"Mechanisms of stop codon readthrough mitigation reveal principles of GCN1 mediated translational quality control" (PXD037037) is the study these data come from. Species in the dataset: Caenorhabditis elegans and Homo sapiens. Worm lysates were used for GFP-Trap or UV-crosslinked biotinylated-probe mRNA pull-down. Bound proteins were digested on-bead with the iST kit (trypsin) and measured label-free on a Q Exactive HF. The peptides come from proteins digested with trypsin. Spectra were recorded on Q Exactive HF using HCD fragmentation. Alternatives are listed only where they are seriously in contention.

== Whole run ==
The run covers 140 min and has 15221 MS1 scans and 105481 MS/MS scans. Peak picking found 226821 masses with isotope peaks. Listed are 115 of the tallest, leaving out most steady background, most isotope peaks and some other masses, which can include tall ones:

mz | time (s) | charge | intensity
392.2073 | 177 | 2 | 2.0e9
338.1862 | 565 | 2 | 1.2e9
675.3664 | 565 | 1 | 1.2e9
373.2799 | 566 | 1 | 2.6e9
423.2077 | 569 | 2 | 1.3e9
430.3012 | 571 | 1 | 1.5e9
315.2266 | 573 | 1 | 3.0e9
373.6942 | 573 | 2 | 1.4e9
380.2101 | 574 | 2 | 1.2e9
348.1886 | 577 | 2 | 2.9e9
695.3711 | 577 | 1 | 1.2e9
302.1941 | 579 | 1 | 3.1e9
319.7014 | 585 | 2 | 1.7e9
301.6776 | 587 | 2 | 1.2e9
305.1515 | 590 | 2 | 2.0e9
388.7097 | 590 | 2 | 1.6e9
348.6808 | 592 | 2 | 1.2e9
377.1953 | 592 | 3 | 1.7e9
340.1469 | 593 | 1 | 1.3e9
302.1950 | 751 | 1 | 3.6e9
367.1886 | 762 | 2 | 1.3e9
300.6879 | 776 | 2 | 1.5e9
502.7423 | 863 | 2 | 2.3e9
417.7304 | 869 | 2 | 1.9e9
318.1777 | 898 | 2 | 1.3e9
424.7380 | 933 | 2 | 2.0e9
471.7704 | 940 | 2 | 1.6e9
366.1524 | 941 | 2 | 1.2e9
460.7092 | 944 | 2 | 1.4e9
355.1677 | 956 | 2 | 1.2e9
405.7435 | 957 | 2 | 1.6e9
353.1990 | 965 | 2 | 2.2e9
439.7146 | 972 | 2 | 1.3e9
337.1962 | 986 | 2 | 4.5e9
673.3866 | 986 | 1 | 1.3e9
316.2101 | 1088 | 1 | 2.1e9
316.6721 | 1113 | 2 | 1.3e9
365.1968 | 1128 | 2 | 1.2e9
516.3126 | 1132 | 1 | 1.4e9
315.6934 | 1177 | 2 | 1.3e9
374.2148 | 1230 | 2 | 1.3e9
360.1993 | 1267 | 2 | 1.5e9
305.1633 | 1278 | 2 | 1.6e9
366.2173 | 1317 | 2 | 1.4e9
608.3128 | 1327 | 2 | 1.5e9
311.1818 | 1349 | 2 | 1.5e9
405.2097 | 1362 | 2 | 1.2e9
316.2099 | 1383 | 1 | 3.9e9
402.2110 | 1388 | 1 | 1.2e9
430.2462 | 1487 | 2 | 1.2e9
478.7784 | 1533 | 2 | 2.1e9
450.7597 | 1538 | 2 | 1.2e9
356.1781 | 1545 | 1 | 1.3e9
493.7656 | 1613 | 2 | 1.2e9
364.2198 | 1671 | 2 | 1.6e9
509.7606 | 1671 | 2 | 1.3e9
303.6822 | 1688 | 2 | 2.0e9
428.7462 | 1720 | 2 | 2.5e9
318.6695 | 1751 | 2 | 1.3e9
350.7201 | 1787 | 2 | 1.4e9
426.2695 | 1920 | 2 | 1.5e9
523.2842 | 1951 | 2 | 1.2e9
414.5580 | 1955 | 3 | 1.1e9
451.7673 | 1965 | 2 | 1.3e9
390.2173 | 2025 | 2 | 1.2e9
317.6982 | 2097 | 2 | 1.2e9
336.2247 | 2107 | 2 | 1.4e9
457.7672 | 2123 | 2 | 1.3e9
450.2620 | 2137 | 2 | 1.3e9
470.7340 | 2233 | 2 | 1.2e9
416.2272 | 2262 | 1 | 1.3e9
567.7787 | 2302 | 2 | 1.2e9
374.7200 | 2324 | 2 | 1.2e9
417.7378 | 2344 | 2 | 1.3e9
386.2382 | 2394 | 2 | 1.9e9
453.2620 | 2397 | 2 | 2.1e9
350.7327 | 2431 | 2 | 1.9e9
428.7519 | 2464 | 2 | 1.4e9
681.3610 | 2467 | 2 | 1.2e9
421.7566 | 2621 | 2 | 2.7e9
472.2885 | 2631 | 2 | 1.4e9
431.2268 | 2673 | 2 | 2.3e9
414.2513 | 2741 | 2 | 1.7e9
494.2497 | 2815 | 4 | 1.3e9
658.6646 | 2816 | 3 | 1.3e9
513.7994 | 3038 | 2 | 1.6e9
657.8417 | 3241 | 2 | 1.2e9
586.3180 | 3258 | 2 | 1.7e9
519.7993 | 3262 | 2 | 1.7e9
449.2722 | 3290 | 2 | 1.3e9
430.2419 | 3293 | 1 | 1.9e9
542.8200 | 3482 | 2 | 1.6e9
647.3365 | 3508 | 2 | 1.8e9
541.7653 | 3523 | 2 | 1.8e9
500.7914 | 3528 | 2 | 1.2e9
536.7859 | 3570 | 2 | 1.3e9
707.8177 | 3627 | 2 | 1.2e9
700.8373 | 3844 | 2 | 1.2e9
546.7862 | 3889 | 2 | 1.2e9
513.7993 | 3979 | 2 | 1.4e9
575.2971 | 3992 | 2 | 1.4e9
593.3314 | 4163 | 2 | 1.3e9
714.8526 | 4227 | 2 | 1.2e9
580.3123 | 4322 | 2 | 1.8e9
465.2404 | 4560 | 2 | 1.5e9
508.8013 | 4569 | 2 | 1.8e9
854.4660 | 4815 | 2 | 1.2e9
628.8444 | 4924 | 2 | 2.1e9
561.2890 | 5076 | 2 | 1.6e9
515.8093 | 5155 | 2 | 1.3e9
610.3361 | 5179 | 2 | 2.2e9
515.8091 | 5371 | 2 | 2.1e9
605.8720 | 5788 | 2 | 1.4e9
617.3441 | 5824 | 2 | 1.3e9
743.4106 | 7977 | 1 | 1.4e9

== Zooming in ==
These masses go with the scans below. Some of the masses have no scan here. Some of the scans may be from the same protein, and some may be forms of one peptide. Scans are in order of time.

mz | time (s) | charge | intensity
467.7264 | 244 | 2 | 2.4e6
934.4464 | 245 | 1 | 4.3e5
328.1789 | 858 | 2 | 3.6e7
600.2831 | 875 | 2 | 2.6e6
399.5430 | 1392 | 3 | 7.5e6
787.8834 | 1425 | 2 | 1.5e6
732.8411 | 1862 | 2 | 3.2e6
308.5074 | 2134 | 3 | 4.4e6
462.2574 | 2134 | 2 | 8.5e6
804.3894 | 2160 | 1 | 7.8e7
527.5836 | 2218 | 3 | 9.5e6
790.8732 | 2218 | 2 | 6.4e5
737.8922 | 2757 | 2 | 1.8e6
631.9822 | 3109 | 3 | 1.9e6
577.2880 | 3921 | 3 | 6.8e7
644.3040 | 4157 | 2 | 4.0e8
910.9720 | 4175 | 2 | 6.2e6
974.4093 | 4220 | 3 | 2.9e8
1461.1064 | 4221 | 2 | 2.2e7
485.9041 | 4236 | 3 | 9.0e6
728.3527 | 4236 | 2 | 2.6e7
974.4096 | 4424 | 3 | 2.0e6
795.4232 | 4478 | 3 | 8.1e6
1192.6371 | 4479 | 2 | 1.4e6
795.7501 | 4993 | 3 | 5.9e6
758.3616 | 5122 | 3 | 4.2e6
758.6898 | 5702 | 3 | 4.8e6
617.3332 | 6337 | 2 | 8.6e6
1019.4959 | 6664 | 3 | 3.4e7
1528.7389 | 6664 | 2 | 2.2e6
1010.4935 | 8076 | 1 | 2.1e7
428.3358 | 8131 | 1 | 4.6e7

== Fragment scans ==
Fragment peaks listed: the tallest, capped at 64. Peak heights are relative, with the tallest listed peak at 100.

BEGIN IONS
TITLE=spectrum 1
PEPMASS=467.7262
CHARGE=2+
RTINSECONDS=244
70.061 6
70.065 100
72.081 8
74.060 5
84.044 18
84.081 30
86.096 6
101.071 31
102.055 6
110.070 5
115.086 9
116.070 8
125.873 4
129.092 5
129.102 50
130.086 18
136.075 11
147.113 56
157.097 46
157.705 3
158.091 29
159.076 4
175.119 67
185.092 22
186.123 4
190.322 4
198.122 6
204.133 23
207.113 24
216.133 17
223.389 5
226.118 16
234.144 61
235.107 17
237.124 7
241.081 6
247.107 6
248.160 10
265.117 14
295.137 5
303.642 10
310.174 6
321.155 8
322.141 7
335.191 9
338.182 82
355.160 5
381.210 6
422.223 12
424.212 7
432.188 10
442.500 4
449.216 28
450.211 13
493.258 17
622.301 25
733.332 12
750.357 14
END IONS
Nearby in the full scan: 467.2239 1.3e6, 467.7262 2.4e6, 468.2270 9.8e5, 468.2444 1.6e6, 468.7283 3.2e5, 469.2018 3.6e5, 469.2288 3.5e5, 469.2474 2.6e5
Fragment ions: 147.113 -> y1 +K; 248.160 -> y2 +T; 335.191 -> y3 +S; 422.223 -> y4 +S; 493.258 -> y5 +A; 622.301 -> y6 +E; 750.357 -> y7 +Q; 424.212 -> y8 2+ +P; 185.092 -> b2 +SP; 129.102 -> y1-H2O; 130.086 -> y1-NH3; 733.332 -> y7-NH3; 295.137 -> b3-H2O; 157.097 -> a2; 355.160 -> internal PQE; 70.065 -> immonium P; 74.060 -> immonium T; 84.044 -> immonium E-H2O; 84.081 -> immonium K-NH3; 101.071 -> immonium Q; 102.055 -> immonium E
Plausible peptides:
#1 SPQEASSTK	almost certain, 99%
From: Protein lin-28 homolog B (LIN28B, Q6ZN17, Homo sapiens)

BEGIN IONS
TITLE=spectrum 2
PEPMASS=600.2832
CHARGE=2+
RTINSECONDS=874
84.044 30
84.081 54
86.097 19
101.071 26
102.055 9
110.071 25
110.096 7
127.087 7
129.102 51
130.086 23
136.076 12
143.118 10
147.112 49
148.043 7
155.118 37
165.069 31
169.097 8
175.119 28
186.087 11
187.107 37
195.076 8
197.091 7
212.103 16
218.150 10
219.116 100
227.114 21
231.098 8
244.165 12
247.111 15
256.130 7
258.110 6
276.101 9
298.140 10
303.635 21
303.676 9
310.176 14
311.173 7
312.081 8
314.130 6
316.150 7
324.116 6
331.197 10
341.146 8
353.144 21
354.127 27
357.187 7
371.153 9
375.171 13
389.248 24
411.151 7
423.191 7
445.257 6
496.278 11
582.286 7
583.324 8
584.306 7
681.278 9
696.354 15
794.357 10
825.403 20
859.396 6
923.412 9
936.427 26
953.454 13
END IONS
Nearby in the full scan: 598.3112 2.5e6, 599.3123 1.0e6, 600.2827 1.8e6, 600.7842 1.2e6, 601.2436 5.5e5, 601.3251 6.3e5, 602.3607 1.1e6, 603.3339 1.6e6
Fragment ions: 147.112 -> y1 +K; 310.176 -> y2 +Y; 496.278 -> y3 +K(+58.01); 696.354 -> y5 +AE; 825.403 -> y6 +E; 953.454 -> y7 +Q; 247.111 -> b2 +M(+15.99)V; 375.171 -> b3 +Q; 129.102 -> y1-H2O; 130.086 -> y1-NH3; 936.427 -> y7-NH3; 311.173 -> b3-CH4SO; 219.116 -> a2; 84.044 -> immonium E-H2O; 84.081 -> immonium K-NH3; 101.071 -> immonium Q; 102.055 -> immonium E; 136.076 -> immonium Y
Plausible peptides:
#1 M(+15.99)VQEAEK(+58.01)YK	more likely than not, 75%
From: Heat shock 70 kDa protein 1A (HSPA1A, P0DMV8, Homo sapiens) (or a close relative), if the peptide is right

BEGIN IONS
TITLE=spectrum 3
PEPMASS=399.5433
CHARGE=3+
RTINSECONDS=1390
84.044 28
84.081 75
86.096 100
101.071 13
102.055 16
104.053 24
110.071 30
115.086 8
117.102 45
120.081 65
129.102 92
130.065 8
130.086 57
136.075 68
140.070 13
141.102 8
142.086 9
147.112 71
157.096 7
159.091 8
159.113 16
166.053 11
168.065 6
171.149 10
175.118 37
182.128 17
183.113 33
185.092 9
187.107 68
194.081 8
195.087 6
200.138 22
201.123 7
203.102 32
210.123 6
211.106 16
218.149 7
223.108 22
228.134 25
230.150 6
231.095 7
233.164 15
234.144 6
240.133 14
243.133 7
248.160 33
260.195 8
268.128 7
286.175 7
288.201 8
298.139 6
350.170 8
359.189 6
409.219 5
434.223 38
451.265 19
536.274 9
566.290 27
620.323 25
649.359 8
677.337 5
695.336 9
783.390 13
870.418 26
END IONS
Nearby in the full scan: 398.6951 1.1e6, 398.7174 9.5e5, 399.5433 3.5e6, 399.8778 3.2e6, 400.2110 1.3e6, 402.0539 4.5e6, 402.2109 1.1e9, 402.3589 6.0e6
Fragment ions: 147.112 -> y1 +K; 248.160 -> y2 +T; 434.223 -> y4 +GE; 620.323 -> y5 +K(+58.01); 783.390 -> y6 +Y; 870.418 -> y7 +S; 228.134 -> b2 +VQ; 129.102 -> y1-H2O; 130.086 -> y1-NH3; 230.150 -> y2-H2O; 359.189 -> y3-H2O; 210.123 -> b2-H2O; 211.106 -> b2-NH3; 200.138 -> a2; 350.170 -> internal VSY; 84.044 -> immonium E-H2O; 84.081 -> immonium K-NH3; 101.071 -> immonium Q; 102.055 -> immonium E; 136.075 -> immonium Y
Plausible peptides:
#1 VQVSYK(+58.01)GETK	more likely than not, 75%
From: Heat shock 70 kDa protein 1A (HSPA1A, P0DMV8, Homo sapiens), if the peptide is right

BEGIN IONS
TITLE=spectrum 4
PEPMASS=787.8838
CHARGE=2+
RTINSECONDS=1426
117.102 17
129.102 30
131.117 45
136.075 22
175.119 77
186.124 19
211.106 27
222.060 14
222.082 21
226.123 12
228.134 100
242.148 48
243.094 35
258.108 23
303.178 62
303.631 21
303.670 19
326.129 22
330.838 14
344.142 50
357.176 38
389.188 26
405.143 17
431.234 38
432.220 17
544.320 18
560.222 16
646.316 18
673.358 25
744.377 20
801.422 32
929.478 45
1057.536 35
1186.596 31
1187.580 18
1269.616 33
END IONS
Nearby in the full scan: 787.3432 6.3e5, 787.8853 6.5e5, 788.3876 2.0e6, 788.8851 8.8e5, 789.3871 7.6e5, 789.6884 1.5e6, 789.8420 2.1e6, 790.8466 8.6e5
Fragment ions: 175.119 -> y1 +R; 303.178 -> y2 +Q; 431.234 -> y3 +Q; 544.320 -> y4 +L; 673.358 -> y5 +Q(+0.98); 801.422 -> y6 +Q; 929.478 -> y7 +Q; 1057.536 -> y8 +Q; 1186.596 -> y9 +E; 242.148 -> b2 +LQ; 389.188 -> b3 +M(+15.99); 1269.616 -> y10-CH4SO; 405.143 -> internal QM(+15.99)E
Plausible peptides:
#1 LQM(+15.99)EQQQQ(+0.98)LQQR	more likely than not, 80%
#2 LQM(+15.99)EQQQQLQ(+0.98)QR	less likely, 10%
#3 LQM(+15.99)EQQQ(+0.98)QLQQR	less likely, 5%
Too few site-determining ions to place the modification firmly.
From: Mitochondrial import receptor subunit TOM22 homolog (TOMM22, Q9NS69, Homo sapiens)

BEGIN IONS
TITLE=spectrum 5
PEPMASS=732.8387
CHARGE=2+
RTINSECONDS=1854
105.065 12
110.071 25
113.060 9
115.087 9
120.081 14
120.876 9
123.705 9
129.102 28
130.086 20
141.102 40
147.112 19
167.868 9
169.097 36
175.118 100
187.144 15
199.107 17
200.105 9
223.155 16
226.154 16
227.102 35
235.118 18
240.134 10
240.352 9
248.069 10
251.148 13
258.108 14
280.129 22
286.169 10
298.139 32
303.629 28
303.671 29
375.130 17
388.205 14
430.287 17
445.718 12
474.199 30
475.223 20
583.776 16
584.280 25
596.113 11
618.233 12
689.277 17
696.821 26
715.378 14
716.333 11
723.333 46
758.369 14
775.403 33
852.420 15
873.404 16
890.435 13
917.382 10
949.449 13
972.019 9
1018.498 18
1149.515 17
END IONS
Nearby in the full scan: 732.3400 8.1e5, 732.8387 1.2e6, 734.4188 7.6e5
Fragment ions: 175.118 -> y1 +R; 430.287 -> y3 +VR; 775.403 -> y6 +SEE; 388.205 -> y6 2+; 890.435 -> y7 +D; 445.718 -> y7 2+; 583.776 -> y9 2+ +FE; 696.821 -> y11 2+ +PE; 169.097 -> b2 +AP; 298.139 -> b3 +E; 689.277 -> b6 +FED; 873.404 -> y7-NH3; 1149.515 -> y9-NH3; 280.129 -> b3-H2O; 141.102 -> a2; 723.333 -> p-H2O 2+; 199.107 -> internal PE-CO; 227.102 -> internal PE; 120.081 -> immonium F; 584.280 -> y9 2+ isotope
Plausible peptides:
#1 APEFEDSEEVRR isolated at M+1	almost certain, 99%
From: Twinkle mtDNA helicase (TWNK, Q96RR1, Homo sapiens)

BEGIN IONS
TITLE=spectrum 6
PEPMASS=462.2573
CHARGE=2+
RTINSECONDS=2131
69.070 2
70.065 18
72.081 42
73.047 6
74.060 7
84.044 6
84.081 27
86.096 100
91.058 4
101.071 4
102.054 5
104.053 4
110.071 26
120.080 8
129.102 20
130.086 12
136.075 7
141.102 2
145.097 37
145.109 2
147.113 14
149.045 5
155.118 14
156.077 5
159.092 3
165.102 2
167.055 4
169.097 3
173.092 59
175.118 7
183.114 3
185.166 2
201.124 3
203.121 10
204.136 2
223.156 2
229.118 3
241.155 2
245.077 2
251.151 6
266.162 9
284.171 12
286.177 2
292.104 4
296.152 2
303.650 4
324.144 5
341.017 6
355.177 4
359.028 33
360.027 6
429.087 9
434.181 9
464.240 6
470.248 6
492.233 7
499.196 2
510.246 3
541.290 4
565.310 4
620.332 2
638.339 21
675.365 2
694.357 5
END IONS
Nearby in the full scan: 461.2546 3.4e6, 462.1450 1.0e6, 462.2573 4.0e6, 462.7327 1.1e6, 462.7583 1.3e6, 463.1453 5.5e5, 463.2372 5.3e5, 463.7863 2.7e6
Fragment ions: 147.113 -> y1 +K; 284.171 -> y2 +H; 470.248 -> y3 +W; 541.290 -> y4 +A; 638.339 -> y5 +P; 173.092 -> b2 +TA; 286.177 -> b3 +L; 129.102 -> y1-H2O; 130.086 -> y1-NH3; 266.162 -> y2-H2O; 74.060 -> a1; 145.097 -> a2; 141.102 -> internal PA-CO; 169.097 -> internal PA; 296.152 -> internal WH-CO; 324.144 -> internal WH; 355.177 -> internal PAW; 492.233 -> internal PAWH; 70.065 -> immonium P; 84.081 -> immonium K-NH3; 86.096 -> immonium L/I; 110.071 -> immonium H; 159.092 -> immonium W
Plausible peptides:
#1 TALPAWHK	almost certain, 99%
From: Twinkle mtDNA helicase (TWNK, Q96RR1, Homo sapiens)

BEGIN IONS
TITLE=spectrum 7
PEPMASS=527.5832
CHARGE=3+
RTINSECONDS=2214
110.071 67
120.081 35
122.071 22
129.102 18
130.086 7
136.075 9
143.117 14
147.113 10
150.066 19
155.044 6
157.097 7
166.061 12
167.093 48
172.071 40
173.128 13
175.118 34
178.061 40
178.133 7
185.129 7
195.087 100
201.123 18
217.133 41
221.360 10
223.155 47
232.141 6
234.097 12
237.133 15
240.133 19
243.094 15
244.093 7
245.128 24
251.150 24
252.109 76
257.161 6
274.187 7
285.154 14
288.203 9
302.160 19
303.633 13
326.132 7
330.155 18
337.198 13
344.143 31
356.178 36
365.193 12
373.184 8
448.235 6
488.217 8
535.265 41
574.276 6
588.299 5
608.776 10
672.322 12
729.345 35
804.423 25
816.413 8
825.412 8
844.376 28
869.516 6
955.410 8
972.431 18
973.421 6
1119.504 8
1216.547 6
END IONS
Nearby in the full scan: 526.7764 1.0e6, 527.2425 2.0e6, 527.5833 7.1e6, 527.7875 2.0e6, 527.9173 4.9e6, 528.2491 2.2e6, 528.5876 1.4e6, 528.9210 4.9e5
Fragment ions: 175.118 -> y1 +R; 288.203 -> y2 +L; 448.235 -> y3 +C(+57.02); 535.265 -> y4 +S; 672.322 -> y5 +H; 729.345 -> y6 +G; 844.376 -> y7 +D; 972.431 -> y8 +Q; 1119.504 -> y9 +F; 1216.547 -> y10 +P; 608.776 -> y10 2+; 195.087 -> b2 +GH; 252.109 -> b3 +G; 365.193 -> b4 +I; 955.410 -> y8-NH3; 234.097 -> b3-H2O; 167.093 -> a2; 337.198 -> a4; 217.133 -> internal PF-CO; 244.093 -> internal QD; 245.128 -> internal PF; 373.184 -> internal PFQ; 488.217 -> internal PFQD; 110.071 -> immonium H; 120.081 -> immonium F
Plausible peptides:
#1 GHGIPFQDGHSC(+57.02)LR	almost certain, 99%
From: Twinkle mtDNA helicase (TWNK, Q96RR1, Homo sapiens)

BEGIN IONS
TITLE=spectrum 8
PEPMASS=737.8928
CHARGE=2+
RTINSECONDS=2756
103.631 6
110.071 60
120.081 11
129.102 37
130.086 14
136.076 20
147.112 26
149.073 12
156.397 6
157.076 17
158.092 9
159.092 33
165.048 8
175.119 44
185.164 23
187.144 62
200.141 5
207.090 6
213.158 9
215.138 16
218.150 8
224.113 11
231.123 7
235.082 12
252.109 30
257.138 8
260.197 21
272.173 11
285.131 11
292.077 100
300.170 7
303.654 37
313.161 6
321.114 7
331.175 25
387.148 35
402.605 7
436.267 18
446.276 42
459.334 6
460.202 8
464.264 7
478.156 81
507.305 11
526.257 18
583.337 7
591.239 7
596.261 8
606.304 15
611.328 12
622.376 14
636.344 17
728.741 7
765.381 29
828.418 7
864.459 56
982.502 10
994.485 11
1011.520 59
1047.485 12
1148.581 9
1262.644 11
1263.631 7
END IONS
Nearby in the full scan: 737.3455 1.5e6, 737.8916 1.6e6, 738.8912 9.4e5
Fragment ions: 175.119 -> y1 +R; 507.305 -> y3 +FK(+57.02); 636.344 -> y4 +E; 765.381 -> y5 +E; 864.459 -> y6 +V; 1011.520 -> y7 +F; 1148.581 -> y8 +H; 1262.644 -> y9 +N; 213.158 -> b2 +LV; 464.264 -> b4 +NH; 611.328 -> b5 +F; 158.092 -> y1-NH3; 994.485 -> y7-NH3; 185.164 -> a2; 436.267 -> a4; 583.337 -> a5; 110.071 -> immonium H; 120.081 -> immonium F
Plausible peptides:
#1 LVNHFVEEFK(+57.02)R	more likely than not, 75%
From: Heat shock 70 kDa protein 1A (HSPA1A, P0DMV8, Homo sapiens), if the peptide is right

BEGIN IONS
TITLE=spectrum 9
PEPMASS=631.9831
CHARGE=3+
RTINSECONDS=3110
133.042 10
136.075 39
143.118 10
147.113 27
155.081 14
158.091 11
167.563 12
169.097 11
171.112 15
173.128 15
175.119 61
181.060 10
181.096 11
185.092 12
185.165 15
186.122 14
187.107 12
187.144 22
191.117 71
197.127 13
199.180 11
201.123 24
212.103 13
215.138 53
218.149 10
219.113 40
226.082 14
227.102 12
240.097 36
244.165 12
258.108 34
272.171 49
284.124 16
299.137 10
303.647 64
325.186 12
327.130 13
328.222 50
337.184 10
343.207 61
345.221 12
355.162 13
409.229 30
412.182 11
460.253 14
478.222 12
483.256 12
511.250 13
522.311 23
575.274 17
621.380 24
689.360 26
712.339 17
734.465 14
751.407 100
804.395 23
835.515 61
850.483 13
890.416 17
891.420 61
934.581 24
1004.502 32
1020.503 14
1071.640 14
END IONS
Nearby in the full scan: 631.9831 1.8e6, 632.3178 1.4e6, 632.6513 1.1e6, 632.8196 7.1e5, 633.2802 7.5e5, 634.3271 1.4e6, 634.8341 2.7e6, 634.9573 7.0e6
Fragment ions: 175.119 -> y1 +R; 272.171 -> y2 +P; 409.229 -> y3 +H; 522.311 -> y4 +I; 621.380 -> y5 +V; 734.465 -> y6 +L; 835.515 -> y7 +T; 934.581 -> y8 +V; 1071.640 -> y9 +H; 219.113 -> b2 +FA; 158.091 -> y1-NH3; 191.117 -> a2; 133.042 -> immonium C(cam)
Plausible peptides:
#1 FATDNNC(+57.02)HVTLVIHPR	almost certain, 99%
From: Twinkle mtDNA helicase (TWNK, Q96RR1, Homo sapiens)

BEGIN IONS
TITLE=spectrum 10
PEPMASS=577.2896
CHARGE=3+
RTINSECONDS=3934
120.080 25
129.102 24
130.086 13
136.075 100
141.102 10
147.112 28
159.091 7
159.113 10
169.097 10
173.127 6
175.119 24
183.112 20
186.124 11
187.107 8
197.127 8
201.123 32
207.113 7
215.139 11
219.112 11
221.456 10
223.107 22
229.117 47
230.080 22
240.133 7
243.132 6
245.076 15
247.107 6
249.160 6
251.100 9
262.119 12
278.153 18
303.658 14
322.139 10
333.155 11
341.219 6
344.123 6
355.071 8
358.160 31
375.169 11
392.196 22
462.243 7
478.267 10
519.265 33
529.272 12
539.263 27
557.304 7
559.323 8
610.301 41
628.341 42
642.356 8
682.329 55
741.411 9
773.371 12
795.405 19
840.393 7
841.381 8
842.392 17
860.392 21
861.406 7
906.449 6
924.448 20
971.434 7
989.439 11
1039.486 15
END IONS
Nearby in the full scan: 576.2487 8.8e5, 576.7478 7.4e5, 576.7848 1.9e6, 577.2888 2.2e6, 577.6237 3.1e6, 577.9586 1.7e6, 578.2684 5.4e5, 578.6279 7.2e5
Fragment ions: 147.112 -> y1 +K; 278.153 -> y2 +M; 392.196 -> y3 +N; 539.263 -> y4 +F; 610.301 -> y5 +A; 773.371 -> y6 +Y; 860.392 -> y7 +S; 989.439 -> y8 +E; 187.107 -> b2 +VS; 557.304 -> b5 +AK(+57.02)N; 628.341 -> b6 +A; 129.102 -> y1-H2O; 130.086 -> y1-NH3; 375.169 -> y3-NH3; 842.392 -> y7-H2O; 971.434 -> y8-H2O; 169.097 -> b2-H2O; 240.133 -> b3-H2O; 159.113 -> a2; 215.139 -> internal LE-CO; 219.112 -> internal AF; 223.107 -> internal SY-CO; 243.132 -> internal LE; 251.100 -> internal SY; 262.119 -> internal FN; 322.139 -> internal SYA; 333.155 -> internal AFN; 120.080 -> immonium F; 136.075 -> immonium Y
Plausible peptides:
#1 VSAK(+57.02)NALESYAFNMK	more likely than not, 70%
From: Heat shock 70 kDa protein 1A (HSPA1A, P0DMV8, Homo sapiens), if the peptide is right

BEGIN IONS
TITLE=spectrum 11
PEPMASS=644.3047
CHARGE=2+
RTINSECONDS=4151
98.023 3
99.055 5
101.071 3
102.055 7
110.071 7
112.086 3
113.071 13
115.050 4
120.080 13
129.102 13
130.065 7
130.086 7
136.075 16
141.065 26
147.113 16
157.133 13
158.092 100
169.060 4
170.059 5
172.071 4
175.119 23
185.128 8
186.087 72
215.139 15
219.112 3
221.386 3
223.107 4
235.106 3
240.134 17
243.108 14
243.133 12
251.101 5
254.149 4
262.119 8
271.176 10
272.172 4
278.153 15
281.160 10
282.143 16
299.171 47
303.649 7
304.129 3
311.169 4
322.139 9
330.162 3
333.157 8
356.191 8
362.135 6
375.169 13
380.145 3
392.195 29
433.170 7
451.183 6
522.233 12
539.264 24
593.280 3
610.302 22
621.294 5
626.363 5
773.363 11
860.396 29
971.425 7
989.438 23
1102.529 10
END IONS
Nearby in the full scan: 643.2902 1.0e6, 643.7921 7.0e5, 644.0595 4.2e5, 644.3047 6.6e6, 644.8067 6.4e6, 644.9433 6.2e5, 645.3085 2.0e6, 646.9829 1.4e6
Fragment ions: 147.113 -> y1 +K; 278.153 -> y2 +M; 392.195 -> y3 +N; 539.264 -> y4 +F; 610.302 -> y5 +A; 773.363 -> y6 +Y; 860.396 -> y7 +S; 989.438 -> y8 +E; 1102.529 -> y9 +L; 186.087 -> b2 +NA; 299.171 -> b3 +L; 129.102 -> y1-H2O; 130.086 -> y1-NH3; 375.169 -> y3-NH3; 522.233 -> y4-NH3; 593.280 -> y5-NH3; 971.425 -> y8-H2O; 169.060 -> b2-NH3; 281.160 -> b3-H2O; 282.143 -> b3-NH3; 158.092 -> a2; 271.176 -> a3; 157.133 -> internal AL-CO; 185.128 -> internal AL; 215.139 -> internal LE-CO; 219.112 -> internal AF; 223.107 -> internal SY-CO; 235.106 -> internal YA; 243.133 -> internal LE; 251.101 -> internal SY; 262.119 -> internal FN; 304.129 -> internal SYA-H2O; 322.139 -> internal SYA; 333.157 -> internal AFN; 362.135 -> internal ESY-H2O; 380.145 -> internal ESY; 451.183 -> internal ESYA; 102.055 -> immonium E; 120.080 -> immonium F; 136.075 -> immonium Y
Plausible peptides:
#1 NALESYAFNMK	almost certain, 99%
From: Heat shock 70 kDa protein 1A (HSPA1A, P0DMV8, Homo sapiens) (or a close relative)

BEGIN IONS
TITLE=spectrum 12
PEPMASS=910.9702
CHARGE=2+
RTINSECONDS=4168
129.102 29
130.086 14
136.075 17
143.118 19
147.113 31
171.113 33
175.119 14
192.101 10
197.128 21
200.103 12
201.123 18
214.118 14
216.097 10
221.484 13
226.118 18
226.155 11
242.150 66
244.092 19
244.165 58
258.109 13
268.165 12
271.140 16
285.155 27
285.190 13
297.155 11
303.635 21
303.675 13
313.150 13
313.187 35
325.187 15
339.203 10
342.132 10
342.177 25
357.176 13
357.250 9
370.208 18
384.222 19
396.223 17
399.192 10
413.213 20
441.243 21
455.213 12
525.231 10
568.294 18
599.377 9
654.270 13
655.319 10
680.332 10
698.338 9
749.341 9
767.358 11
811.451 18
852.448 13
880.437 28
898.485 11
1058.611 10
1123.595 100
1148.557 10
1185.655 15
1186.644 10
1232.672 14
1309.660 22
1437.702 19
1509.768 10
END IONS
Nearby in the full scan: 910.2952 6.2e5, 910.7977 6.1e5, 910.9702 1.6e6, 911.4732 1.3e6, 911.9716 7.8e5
Fragment ions: 147.113 -> y1 +K; 244.165 -> y2 +P; 357.250 -> y3 +L; 599.377 -> y5 +EL; 811.451 -> y7 +PD; 898.485 -> y8 +S; 1123.595 -> y10 +PQ; 1309.660 -> y12 +GE; 1437.702 -> y14 +GA; 171.113 -> b2 +AV; 242.150 -> b3 +A; 313.187 -> b4 +A; 384.222 -> b5 +A; 441.243 -> b6 +G; 698.338 -> b9 +AGE; 129.102 -> y1-H2O; 130.086 -> y1-NH3; 226.155 -> y2-H2O; 680.332 -> b9-H2O; 143.118 -> a2; 285.190 -> a4; 200.103 -> internal AAG; 214.118 -> internal AAA; 216.097 -> internal QS; 226.118 -> internal PQ; 258.109 -> internal AGE; 271.140 -> internal AAAG; 313.150 -> internal PQS; 455.213 -> internal PDEL; 525.231 -> internal PQSPD; 568.294 -> internal PDELL; 654.270 -> internal PQSPDE
Plausible peptides:
#1 AVAAAGAGEPQSPDELLPK	almost certain, 99%
From: Mitochondrial import receptor subunit TOM22 homolog (TOMM22, Q9NS69, Homo sapiens)

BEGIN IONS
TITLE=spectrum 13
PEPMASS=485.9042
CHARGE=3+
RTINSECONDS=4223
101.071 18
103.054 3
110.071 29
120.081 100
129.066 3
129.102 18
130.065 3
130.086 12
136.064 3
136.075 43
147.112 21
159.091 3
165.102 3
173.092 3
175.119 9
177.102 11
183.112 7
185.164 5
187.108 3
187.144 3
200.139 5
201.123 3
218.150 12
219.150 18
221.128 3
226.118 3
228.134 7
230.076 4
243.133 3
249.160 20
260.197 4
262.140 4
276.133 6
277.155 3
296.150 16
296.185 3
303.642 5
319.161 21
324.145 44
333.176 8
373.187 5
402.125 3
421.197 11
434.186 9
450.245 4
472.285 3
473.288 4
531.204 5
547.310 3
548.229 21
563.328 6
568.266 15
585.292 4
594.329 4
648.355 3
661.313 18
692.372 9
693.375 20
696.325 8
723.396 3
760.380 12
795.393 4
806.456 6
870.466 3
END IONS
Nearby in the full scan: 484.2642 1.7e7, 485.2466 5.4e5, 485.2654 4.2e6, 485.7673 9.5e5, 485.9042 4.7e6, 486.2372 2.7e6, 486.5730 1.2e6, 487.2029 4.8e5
Fragment ions: 147.112 -> y1 +K; 262.140 -> y2 +D; 319.161 -> y3 +G; 434.186 -> y4 +D; 548.229 -> y5 +N; 661.313 -> y6 +I; 760.380 -> y7 +V; 324.145 -> b2 +HW; 421.197 -> b3 +P; 568.266 -> b4 +F; 696.325 -> b5 +Q; 795.393 -> b6 +V; 129.102 -> y1-H2O; 130.086 -> y1-NH3; 531.204 -> y5-NH3; 296.150 -> a2; 200.139 -> internal QV-CO; 228.134 -> internal QV; 230.076 -> internal ND; 276.133 -> internal FQ; 373.187 -> internal PFQ; 402.125 -> internal NDGD; 101.071 -> immonium Q; 110.071 -> immonium H; 120.081 -> immonium F; 159.091 -> immonium W
Plausible peptides:
#1 HWPFQVINDGDK	almost certain, 99%
From: Heat shock 70 kDa protein 1A (HSPA1A, P0DMV8, Homo sapiens)

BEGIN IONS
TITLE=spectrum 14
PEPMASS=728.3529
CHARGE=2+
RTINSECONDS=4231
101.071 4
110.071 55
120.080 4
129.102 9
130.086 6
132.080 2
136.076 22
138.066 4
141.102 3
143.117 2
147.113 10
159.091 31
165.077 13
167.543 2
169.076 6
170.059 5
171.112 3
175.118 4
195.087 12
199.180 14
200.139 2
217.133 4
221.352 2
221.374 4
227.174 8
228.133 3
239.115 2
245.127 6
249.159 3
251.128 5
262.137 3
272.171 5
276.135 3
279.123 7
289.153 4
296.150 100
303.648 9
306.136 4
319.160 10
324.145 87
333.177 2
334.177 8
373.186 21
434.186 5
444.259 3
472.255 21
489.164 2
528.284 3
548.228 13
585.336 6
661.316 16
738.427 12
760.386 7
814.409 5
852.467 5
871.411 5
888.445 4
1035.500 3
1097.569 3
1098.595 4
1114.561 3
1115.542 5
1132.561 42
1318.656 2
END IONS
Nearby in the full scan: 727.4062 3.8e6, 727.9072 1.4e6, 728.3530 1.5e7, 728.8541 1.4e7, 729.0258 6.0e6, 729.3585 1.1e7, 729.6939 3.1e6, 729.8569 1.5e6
Same neutral mass as scan 13, at another charge and at about the same time. Shared peaks include that scan's b2, y1, y2, y3, y4, y5, y6 and y7.
Fragment ions: 147.113 -> y1 +K; 262.137 -> y2 +D; 319.160 -> y3 +G; 434.186 -> y4 +D; 548.228 -> y5 +N; 661.316 -> y6 +I; 760.386 -> y7 +V; 888.445 -> y8 +Q; 1035.500 -> y9 +F; 1132.561 -> y10 +P; 1318.656 -> y11 +W; 324.145 -> b2 +HW; 129.102 -> y1-H2O; 130.086 -> y1-NH3; 871.411 -> y8-NH3; 1114.561 -> y10-H2O; 1115.542 -> y10-NH3; 306.136 -> b2-H2O; 296.150 -> a2; 200.139 -> internal QV-CO; 217.133 -> internal PF-CO; 228.133 -> internal QV; 245.127 -> internal PF; 276.135 -> internal FQ; 373.186 -> internal PFQ; 472.255 -> internal PFQV; 585.336 -> internal PFQVI; 101.071 -> immonium Q; 110.071 -> immonium H; 120.080 -> immonium F; 159.091 -> immonium W
Plausible peptides:
#1 HWPFQVINDGDK	almost certain, 99%
From: Heat shock 70 kDa protein 1A (HSPA1A, P0DMV8, Homo sapiens)

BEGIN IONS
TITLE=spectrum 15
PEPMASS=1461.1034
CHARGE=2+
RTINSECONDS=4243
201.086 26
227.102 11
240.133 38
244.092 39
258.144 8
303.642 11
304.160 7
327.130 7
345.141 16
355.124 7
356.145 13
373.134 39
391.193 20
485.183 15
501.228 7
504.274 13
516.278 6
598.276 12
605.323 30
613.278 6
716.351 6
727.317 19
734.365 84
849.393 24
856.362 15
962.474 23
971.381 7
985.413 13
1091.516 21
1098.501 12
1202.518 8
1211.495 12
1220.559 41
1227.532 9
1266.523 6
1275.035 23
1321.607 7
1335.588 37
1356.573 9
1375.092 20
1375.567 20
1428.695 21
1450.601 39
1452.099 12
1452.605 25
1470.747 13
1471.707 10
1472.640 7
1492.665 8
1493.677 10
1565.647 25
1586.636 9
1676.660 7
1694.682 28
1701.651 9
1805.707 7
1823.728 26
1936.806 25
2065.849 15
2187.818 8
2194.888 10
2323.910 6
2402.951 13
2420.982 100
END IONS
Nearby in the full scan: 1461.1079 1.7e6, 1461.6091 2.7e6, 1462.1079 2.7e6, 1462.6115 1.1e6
Fragment ions: 304.160 -> y2 +ER; 391.193 -> y3 +S; 504.274 -> y4 +L; 605.323 -> y5 +T; 734.365 -> y6 +E; 849.393 -> y7 +D; 962.474 -> y8 +L; 1091.516 -> y9 +E; 1220.559 -> y10 +E; 1335.588 -> y11 +D; 1450.601 -> y12 +D; 1565.647 -> y13 +D; 1694.682 -> y14 +E; 1823.728 -> y15 +E; 1936.806 -> y16 +L; 2065.849 -> y17 +E; 2194.888 -> y18 +E; 2323.910 -> y19 +E; 2420.982 -> y20 +P; 1275.035 -> y21 2+ +K; 1375.092 -> y23 2+ +AE; 244.092 -> b3 +GDA; 373.134 -> b4 +E; 501.228 -> b5 +K; 598.276 -> b6 +P; 727.317 -> b7 +E; 856.362 -> b8 +E; 985.413 -> b9 +E; 1098.501 -> b10 +L; 1227.532 -> b11 +E; 1356.573 -> b12 +E; 1586.636 -> b14 +DD; 1701.651 -> b15 +D; 716.351 -> y6-H2O; 1676.660 -> y14-H2O; 1805.707 -> y15-H2O; 2402.951 -> y20-H2O; 1266.523 -> y21-NH3 2+; 355.124 -> b4-H2O; 345.141 -> a4; 1452.099 -> p-H2O 2+; 1452.605 -> p-NH3 2+; 201.086 -> internal AE; 227.102 -> internal PE; 240.133 -> internal EK-H2O; 258.144 -> internal EK; 356.145 -> internal PEE; 485.183 -> internal PEEE
Plausible peptides:
#1 GDAEKPEEELEEDDDEELDETLSER	almost certain, 99%
From: Mitochondrial import receptor subunit TOM22 homolog (TOMM22, Q9NS69, Homo sapiens)

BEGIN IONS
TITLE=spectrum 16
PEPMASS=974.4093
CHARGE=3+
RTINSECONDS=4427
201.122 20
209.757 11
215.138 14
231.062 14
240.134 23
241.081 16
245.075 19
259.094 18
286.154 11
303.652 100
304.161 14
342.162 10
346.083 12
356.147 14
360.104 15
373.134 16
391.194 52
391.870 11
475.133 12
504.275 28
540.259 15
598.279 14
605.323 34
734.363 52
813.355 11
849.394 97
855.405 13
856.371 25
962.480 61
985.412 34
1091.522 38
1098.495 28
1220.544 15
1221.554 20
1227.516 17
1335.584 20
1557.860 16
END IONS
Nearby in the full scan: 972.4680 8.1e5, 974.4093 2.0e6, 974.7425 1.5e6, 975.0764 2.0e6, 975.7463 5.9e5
The same neutral mass as scan 15, at another charge, but 3 min later. The peaks in common include scan 15's y4, y5, y6, y7, y8, y9, y10 and y11.
Fragment ions: 304.161 -> y2 +ER; 391.194 -> y3 +S; 504.275 -> y4 +L; 605.323 -> y5 +T; 734.363 -> y6 +E; 849.394 -> y7 +D; 962.480 -> y8 +L; 1091.522 -> y9 +E; 1220.544 -> y10 +E; 1335.584 -> y11 +D; 373.134 -> b4; 598.279 -> b6 +KP; 856.371 -> b8 +EE; 985.412 -> b9 +E; 1098.495 -> b10 +L; 1227.516 -> b11 +E; 286.154 -> y2-H2O; 201.122 -> internal LS; 215.138 -> internal TL; 231.062 -> internal DD; 241.081 -> internal EE-H2O; 245.075 -> internal ED; 259.094 -> internal EE; 356.147 -> internal PEE; 360.104 -> internal EDD; 475.133 -> internal EDDD; 1221.554 -> y10 isotope
Plausible peptides:
#1 GDAEKPEEELEEDDDEELDETLSER	almost certain, 99%
From: Mitochondrial import receptor subunit TOM22 homolog (TOMM22, Q9NS69, Homo sapiens)

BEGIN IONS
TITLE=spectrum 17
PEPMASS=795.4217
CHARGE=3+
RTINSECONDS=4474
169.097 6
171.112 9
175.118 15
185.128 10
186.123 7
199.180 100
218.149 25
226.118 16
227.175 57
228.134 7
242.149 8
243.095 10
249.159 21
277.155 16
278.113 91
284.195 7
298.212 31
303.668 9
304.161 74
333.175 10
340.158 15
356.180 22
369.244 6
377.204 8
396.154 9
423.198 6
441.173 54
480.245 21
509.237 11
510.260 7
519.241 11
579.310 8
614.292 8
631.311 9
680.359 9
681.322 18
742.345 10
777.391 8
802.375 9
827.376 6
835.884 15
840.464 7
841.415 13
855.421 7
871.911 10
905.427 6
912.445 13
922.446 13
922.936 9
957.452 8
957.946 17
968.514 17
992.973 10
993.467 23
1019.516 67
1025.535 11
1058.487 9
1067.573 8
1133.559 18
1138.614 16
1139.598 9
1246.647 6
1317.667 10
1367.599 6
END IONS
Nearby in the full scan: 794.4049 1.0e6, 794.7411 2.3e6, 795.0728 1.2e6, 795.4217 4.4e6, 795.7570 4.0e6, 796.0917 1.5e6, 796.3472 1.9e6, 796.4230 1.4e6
Fragment ions: 218.149 -> y2 +AK; 333.175 -> y3 +D; 480.245 -> y4 +F; 579.310 -> y5 +V; 680.359 -> y6 +T; 922.446 -> y8 +QN; 1019.516 -> y9 +P; 510.260 -> y9 2+; 1133.559 -> y10 +N; 1246.647 -> y11 +L; 1317.667 -> y12 +A; 227.175 -> b2 +LI; 284.195 -> b3 +G; 840.464 -> b8; 968.514 -> b9 +Q; 1067.573 -> b10 +V; 1138.614 -> b11 +A; 905.427 -> y8-NH3; 199.180 -> a2; 340.158 -> internal NPQ
Plausible peptides:
#1 LIGDAAK(+57.02)NQVALNPQNTVFDAK	more likely than not, 65%
From: Heat shock 70 kDa protein 1A (HSPA1A, P0DMV8, Homo sapiens), if the peptide is right

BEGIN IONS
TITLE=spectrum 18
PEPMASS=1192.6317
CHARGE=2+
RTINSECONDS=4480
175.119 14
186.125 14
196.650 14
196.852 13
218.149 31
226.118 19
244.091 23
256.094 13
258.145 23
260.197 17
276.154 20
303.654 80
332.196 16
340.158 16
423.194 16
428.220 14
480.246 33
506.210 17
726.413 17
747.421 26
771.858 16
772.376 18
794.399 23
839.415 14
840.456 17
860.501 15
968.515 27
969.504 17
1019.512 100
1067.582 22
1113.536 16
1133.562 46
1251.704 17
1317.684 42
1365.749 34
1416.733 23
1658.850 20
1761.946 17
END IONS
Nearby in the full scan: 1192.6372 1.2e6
Fragment ions: 218.149 -> y2 +AK; 480.246 -> y4 +FD; 794.399 -> y7 +NTV; 1019.512 -> y9 +PQ; 1133.562 -> y10 +N; 1317.684 -> y12 +AL; 1416.733 -> y13 +V; 1658.850 -> y15 +NQ; 726.413 -> b7; 840.456 -> b8 +N; 968.515 -> b9 +Q; 1067.582 -> b10 +V; 1251.704 -> b12 +AL; 1365.749 -> b13 +N; 226.118 -> internal PQ; 244.091 -> internal GDA
Plausible peptides:
#1 LIGDAAK(+57.02)NQVALNPQNTVFDAK	less likely, 35%
From: Heat shock 70 kDa protein 1A (HSPA1A, P0DMV8, Homo sapiens), if the peptide is right

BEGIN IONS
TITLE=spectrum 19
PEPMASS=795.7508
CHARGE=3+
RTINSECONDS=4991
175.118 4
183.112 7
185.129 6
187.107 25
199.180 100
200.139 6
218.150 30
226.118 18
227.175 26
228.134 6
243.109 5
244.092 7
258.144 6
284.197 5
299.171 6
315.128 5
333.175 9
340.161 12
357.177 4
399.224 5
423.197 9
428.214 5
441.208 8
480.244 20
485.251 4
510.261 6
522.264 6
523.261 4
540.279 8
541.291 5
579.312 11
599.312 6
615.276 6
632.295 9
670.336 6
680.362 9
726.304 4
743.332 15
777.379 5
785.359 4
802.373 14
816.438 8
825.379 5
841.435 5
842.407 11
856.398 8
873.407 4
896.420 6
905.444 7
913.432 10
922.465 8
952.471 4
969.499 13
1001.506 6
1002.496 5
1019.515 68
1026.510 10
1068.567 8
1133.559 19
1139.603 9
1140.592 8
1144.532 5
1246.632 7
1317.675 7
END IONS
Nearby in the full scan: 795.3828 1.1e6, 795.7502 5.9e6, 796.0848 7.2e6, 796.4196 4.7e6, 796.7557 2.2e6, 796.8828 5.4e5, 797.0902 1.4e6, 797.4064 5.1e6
Fragment ions: 218.150 -> y2 +AK; 333.175 -> y3 +D; 480.244 -> y4 +F; 579.312 -> y5 +V; 680.362 -> y6 +T; 922.465 -> y8 +QN; 1019.515 -> y9 +P; 510.261 -> y9 2+; 1133.559 -> y10 +N; 1246.632 -> y11 +L; 1317.675 -> y12 +A; 227.175 -> b2 +LI; 284.197 -> b3 +G; 399.224 -> b4 +D; 541.291 -> b6 +AA; 841.435 -> b8 +K(+58.01)N; 969.499 -> b9 +Q; 485.251 -> b9 2+; 1068.567 -> b10 +V; 1139.603 -> b11 +A; 200.139 -> y2-H2O; 777.379 -> y7-NH3; 905.444 -> y8-NH3; 1001.506 -> y9-H2O; 1002.496 -> y9-NH3; 952.471 -> b9-NH3; 199.180 -> a2; 185.129 -> internal AL; 226.118 -> internal PQ; 228.134 -> internal QV; 243.109 -> internal NQ; 244.092 -> internal GDA; 258.144 -> internal AK(+58.01); 299.171 -> internal QVA; 315.128 -> internal GDAA; 340.161 -> internal NPQ; 357.177 -> internal IGDA; 441.208 -> internal PQNT; 540.279 -> internal PQNTV
Plausible peptides:
#1 LIGDAAK(+58.01)NQVALNPQNTVFDAK	more likely than not, 70%
From: Heat shock 70 kDa protein 1A (HSPA1A, P0DMV8, Homo sapiens), if the peptide is right

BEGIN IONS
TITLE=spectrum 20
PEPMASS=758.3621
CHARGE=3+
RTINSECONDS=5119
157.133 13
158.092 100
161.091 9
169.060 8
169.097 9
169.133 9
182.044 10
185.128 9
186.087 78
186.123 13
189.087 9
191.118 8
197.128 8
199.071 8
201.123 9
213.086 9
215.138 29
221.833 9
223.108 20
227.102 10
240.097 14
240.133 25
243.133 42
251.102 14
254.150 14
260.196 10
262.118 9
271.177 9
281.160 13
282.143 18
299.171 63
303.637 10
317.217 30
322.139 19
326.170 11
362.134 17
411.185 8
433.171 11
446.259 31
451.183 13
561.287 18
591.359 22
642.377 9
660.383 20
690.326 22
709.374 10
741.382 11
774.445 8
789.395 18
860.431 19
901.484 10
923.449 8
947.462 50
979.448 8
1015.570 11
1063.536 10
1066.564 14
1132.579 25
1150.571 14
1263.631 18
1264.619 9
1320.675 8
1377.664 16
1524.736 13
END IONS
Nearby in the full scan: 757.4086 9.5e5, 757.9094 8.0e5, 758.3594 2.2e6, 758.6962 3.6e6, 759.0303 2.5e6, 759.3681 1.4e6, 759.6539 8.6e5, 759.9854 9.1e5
Relative to scan 11, the neutral mass is about 985.47 Da heavier. Recurring here: scan 11's b2 and b3. Shifted by that mass: that scan's y1 to 1132.579 (y10 here), y2 to 1263.631 (y11 here), y3 to 1377.664 (y12 here), y4 to 1524.736 (y13 here).
Fragment ions: 260.196 -> y2 +LK; 317.217 -> y3 +G; 446.259 -> y4 +E; 561.287 -> y5 +D; 690.326 -> y6 +E; 789.395 -> y7 +V; 860.431 -> y8 +A; 947.462 -> y9 +S; 1132.579 -> y10 +K(+57.02); 1263.631 -> y11 +M; 1377.664 -> y12 +N; 1524.736 -> y13 +F; 186.087 -> b2 +NA; 299.171 -> b3 +L; 979.448 -> y17-NH3 2+; 169.060 -> b2-NH3; 281.160 -> b3-H2O; 282.143 -> b3-NH3; 411.185 -> b4-NH3; 158.092 -> a2; 271.177 -> a3; 157.133 -> internal AL-CO; 185.128 -> internal AL; 215.138 -> internal LE-CO; 223.108 -> internal SY-CO; 243.133 -> internal LE; 251.102 -> internal SY; 262.118 -> internal FN; 322.139 -> internal SYA; 451.183 -> internal ESYA
Plausible peptides:
#1 NALESYAFNMK(+57.02)SAVEDEGLK	highly likely, 90%
From: Heat shock 70 kDa protein 1A (HSPA1A, P0DMV8, Homo sapiens)

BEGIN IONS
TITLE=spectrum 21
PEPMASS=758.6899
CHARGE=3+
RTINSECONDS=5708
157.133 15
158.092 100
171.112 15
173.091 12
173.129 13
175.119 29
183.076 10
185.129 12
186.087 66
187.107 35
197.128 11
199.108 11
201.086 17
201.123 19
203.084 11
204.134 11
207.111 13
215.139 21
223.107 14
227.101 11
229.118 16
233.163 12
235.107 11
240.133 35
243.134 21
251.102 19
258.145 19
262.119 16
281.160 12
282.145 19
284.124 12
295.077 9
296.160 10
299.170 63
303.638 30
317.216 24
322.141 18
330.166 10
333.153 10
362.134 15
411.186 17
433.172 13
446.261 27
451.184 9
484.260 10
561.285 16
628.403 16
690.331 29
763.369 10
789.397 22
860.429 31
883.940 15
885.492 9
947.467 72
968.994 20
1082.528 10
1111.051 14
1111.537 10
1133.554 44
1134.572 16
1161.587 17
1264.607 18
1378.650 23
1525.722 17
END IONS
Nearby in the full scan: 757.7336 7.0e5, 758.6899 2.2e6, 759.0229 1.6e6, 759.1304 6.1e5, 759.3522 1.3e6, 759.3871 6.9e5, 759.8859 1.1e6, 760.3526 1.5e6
Compared with scan 20, the neutral mass is about 0.98 Da heavier. The peaks in common include scan 20's b3, y3, y4, y5, y6, y7, y8 and y9. Moved by the same mass: scan 20's y10 to 1133.554, y11 to 1264.607, y12 to 1378.650, y13 to 1525.722.
Fragment ions: 317.216 -> y3 +GLK; 446.261 -> y4 +E; 561.285 -> y5 +D; 690.331 -> y6 +E; 789.397 -> y7 +V; 860.429 -> y8 +A; 947.467 -> y9 +S; 1133.554 -> y10 +K(+58.01); 1264.607 -> y11 +M; 1378.650 -> y12 +N; 1525.722 -> y13 +F; 763.369 -> y13 2+; 186.087 -> b2 +NA; 299.170 -> b3 +L; 281.160 -> b3-H2O; 282.145 -> b3-NH3; 411.186 -> b4-NH3; 158.092 -> a2; 157.133 -> internal AL-CO; 171.112 -> internal AV; 185.129 -> internal AL; 201.123 -> internal VE-CO; 207.111 -> internal YA-CO; 215.139 -> internal LE-CO; 223.107 -> internal SY-CO; 229.118 -> internal VE; 235.107 -> internal YA; 240.133 -> internal SAV-H2O; 243.134 -> internal LE; 251.102 -> internal SY; 258.145 -> internal SAV; 262.119 -> internal FN; 322.141 -> internal SYA; 330.166 -> internal LES; 333.153 -> internal AFN; 451.184 -> internal ESYA
Plausible peptides:
#1 NALESYAFNMK(+58.01)SAVEDEGLK	more likely than not, 75%
From: Heat shock 70 kDa protein 1A (HSPA1A, P0DMV8, Homo sapiens), if the peptide is right

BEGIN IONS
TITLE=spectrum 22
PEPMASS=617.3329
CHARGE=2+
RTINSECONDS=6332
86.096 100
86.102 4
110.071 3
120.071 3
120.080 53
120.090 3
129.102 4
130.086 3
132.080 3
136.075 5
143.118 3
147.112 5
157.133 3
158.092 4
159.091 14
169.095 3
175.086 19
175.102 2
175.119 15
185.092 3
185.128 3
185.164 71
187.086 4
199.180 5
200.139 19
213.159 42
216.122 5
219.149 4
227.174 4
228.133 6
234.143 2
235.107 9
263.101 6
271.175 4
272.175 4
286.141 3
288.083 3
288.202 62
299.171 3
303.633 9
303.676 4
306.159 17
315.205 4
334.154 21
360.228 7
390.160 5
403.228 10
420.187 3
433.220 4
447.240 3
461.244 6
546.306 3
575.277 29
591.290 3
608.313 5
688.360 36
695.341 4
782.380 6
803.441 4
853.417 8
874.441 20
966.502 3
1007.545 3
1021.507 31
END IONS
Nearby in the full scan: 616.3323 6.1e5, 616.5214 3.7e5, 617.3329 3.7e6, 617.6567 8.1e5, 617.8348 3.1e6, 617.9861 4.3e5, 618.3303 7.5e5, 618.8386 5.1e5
Fragment ions: 175.119 -> y1 +R; 288.202 -> y2 +L; 403.228 -> y3 +D; 575.277 -> y5 +GD; 688.360 -> y6 +L; 874.441 -> y7 +W; 1021.507 -> y8 +F; 213.159 -> b2 +IV; 360.228 -> b3 +F; 546.306 -> b4 +W; 158.092 -> y1-NH3; 271.175 -> y2-NH3; 185.164 -> a2; 286.141 -> internal LGD; 288.083 -> internal GDD; 306.159 -> internal FW-CO; 334.154 -> internal FW; 433.220 -> internal VFW; 447.240 -> internal FWL; 86.096 -> immonium L/I; 120.080 -> immonium F; 159.091 -> immonium W
Plausible peptides:
#1 IVFWLGDDLR	almost certain, 99%
From: Twinkle mtDNA helicase (TWNK, Q96RR1, Homo sapiens)

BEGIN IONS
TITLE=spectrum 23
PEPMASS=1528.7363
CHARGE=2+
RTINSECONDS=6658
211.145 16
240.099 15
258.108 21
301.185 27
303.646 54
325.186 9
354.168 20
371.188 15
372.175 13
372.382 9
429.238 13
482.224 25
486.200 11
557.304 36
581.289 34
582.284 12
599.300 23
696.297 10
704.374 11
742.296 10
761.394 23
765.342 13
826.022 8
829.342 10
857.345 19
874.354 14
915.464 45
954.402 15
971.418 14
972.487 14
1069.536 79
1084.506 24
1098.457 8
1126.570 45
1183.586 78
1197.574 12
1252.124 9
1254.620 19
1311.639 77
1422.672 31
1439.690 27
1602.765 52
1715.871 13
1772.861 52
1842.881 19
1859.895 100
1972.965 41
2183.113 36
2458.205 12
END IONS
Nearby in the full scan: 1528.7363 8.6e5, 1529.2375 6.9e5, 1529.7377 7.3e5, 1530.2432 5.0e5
Fragment ions: 301.185 -> y3 +GPK; 429.238 -> y4 +Q; 557.304 -> y6 +GA; 704.374 -> y7 +F; 761.394 -> y8 +G; 915.464 -> y10 +PG; 972.487 -> y11 +G; 1069.536 -> y12 +P; 1126.570 -> y13 +G; 1183.586 -> y14 +G; 1254.620 -> y15 +A; 1311.639 -> y16 +G; 1439.690 -> y17 +Q; 1602.765 -> y18 +Y; 1715.871 -> y19 +L; 1772.861 -> y20 +G; 1859.895 -> y21 +S; 1972.965 -> y22 +I; 2183.113 -> y24 +PI; 2458.205 -> y26 +C(+57.02)N(+0.98); 372.175 -> b3 +ELE; 599.300 -> b5 +QV; 874.354 -> b7 +C(+57.02)N(+0.98); 971.418 -> b8 +P; 1084.506 -> b9 +I; 1197.574 -> b10 +I; 1422.672 -> y17-NH3; 1842.881 -> y21-NH3; 354.168 -> b3-H2O; 482.224 -> b4-H2O; 581.289 -> b5-H2O; 582.284 -> b5-NH3; 742.296 -> b6-NH3; 857.345 -> b7-NH3; 954.402 -> b8-NH3; 211.145 -> internal PI; 240.099 -> internal EQ-H2O; 258.108 -> internal EQ; 371.188 -> internal LEQ; 486.200 -> internal C(+57.02)N(+0.98)PI
Plausible peptides:
#1 ELEQVC(+57.02)N(+0.98)PIISGLYQGAGGPGPGGFGAQGPK	almost certain, 99%
From: Heat shock 70 kDa protein 1A (HSPA1A, P0DMV8, Homo sapiens)

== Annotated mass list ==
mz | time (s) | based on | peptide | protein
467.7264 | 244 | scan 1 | SPQEASSTK | LIN28B
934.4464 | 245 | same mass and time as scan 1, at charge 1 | SPQEASSTK | LIN28B
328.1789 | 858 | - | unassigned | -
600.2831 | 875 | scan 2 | M(+15.99)VQEAEK(+58.01)YK (uncertain) | HSPA1A (or a close relative), if the peptide is right
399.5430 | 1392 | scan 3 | VQVSYK(+58.01)GETK (uncertain) | HSPA1A, if the peptide is right
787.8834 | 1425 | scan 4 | LQM(+15.99)EQQQQ(+0.98)LQQR (site uncertain) | TOMM22
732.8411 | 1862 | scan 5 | APEFEDSEEVRR isolated at M+1 | TWNK
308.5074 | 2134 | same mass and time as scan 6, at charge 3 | TALPAWHK | TWNK
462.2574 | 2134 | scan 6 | TALPAWHK | TWNK
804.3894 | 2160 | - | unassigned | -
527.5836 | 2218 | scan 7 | GHGIPFQDGHSC(+57.02)LR | TWNK
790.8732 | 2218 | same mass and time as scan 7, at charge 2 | GHGIPFQDGHSC(+57.02)LR | TWNK
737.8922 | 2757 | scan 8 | LVNHFVEEFK(+57.02)R (uncertain) | HSPA1A, if the peptide is right
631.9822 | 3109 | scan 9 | FATDNNC(+57.02)HVTLVIHPR | TWNK
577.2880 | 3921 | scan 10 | VSAK(+57.02)NALESYAFNMK (uncertain) | HSPA1A, if the peptide is right
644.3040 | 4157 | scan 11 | NALESYAFNMK | HSPA1A (or a close relative)
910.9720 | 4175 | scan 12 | AVAAAGAGEPQSPDELLPK | TOMM22
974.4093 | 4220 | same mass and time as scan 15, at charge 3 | GDAEKPEEELEEDDDEELDETLSER | TOMM22
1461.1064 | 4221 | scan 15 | GDAEKPEEELEEDDDEELDETLSER | TOMM22
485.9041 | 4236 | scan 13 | HWPFQVINDGDK | HSPA1A
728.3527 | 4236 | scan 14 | HWPFQVINDGDK | HSPA1A
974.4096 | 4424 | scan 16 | GDAEKPEEELEEDDDEELDETLSER | TOMM22
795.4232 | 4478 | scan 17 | LIGDAAK(+57.02)NQVALNPQNTVFDAK (uncertain) | HSPA1A, if the peptide is right
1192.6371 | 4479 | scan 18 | LIGDAAK(+57.02)NQVALNPQNTVFDAK (only a guess) | HSPA1A, if the peptide is right
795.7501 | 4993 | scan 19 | LIGDAAK(+58.01)NQVALNPQNTVFDAK (uncertain) | HSPA1A, if the peptide is right
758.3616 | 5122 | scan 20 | NALESYAFNMK(+57.02)SAVEDEGLK | HSPA1A
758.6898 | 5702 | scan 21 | NALESYAFNMK(+58.01)SAVEDEGLK (uncertain) | HSPA1A, if the peptide is right
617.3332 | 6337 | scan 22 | IVFWLGDDLR | TWNK
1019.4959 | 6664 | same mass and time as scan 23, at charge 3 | ELEQVC(+57.02)N(+0.98)PIISGLYQGAGGPGPGGFGAQGPK | HSPA1A
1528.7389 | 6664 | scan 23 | ELEQVC(+57.02)N(+0.98)PIISGLYQGAGGPGPGGFGAQGPK | HSPA1A
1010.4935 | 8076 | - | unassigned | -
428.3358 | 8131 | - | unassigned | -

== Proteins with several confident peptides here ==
- Scans 4, 12, 15 and 16: 3 peptides of Mitochondrial import receptor subunit TOM22 homolog (TOMM22, Q9NS69, Homo sapiens). These scans cover residues 4-47 and 106-117 of its 142 residues.
- Scans 5, 6, 7, 9 and 22: 5 peptides of Twinkle mtDNA helicase (TWNK, Q96RR1, Homo sapiens). These scans cover residues 66-79, 145-156, 304-313, 358-365 and 545-560 of its 684 residues.
- Scans 11, 13, 14, 20 and 23: 4 peptides of Heat shock 70 kDa protein 1A (HSPA1A, P0DMV8, Homo sapiens). These scans cover residues 89-100, 540-559 and 598-628 of its 641 residues. 1 of the peptides could also come from a close relative. Scans 2, 3, 8, 10, 17, 18, 19 and 21 may belong here too.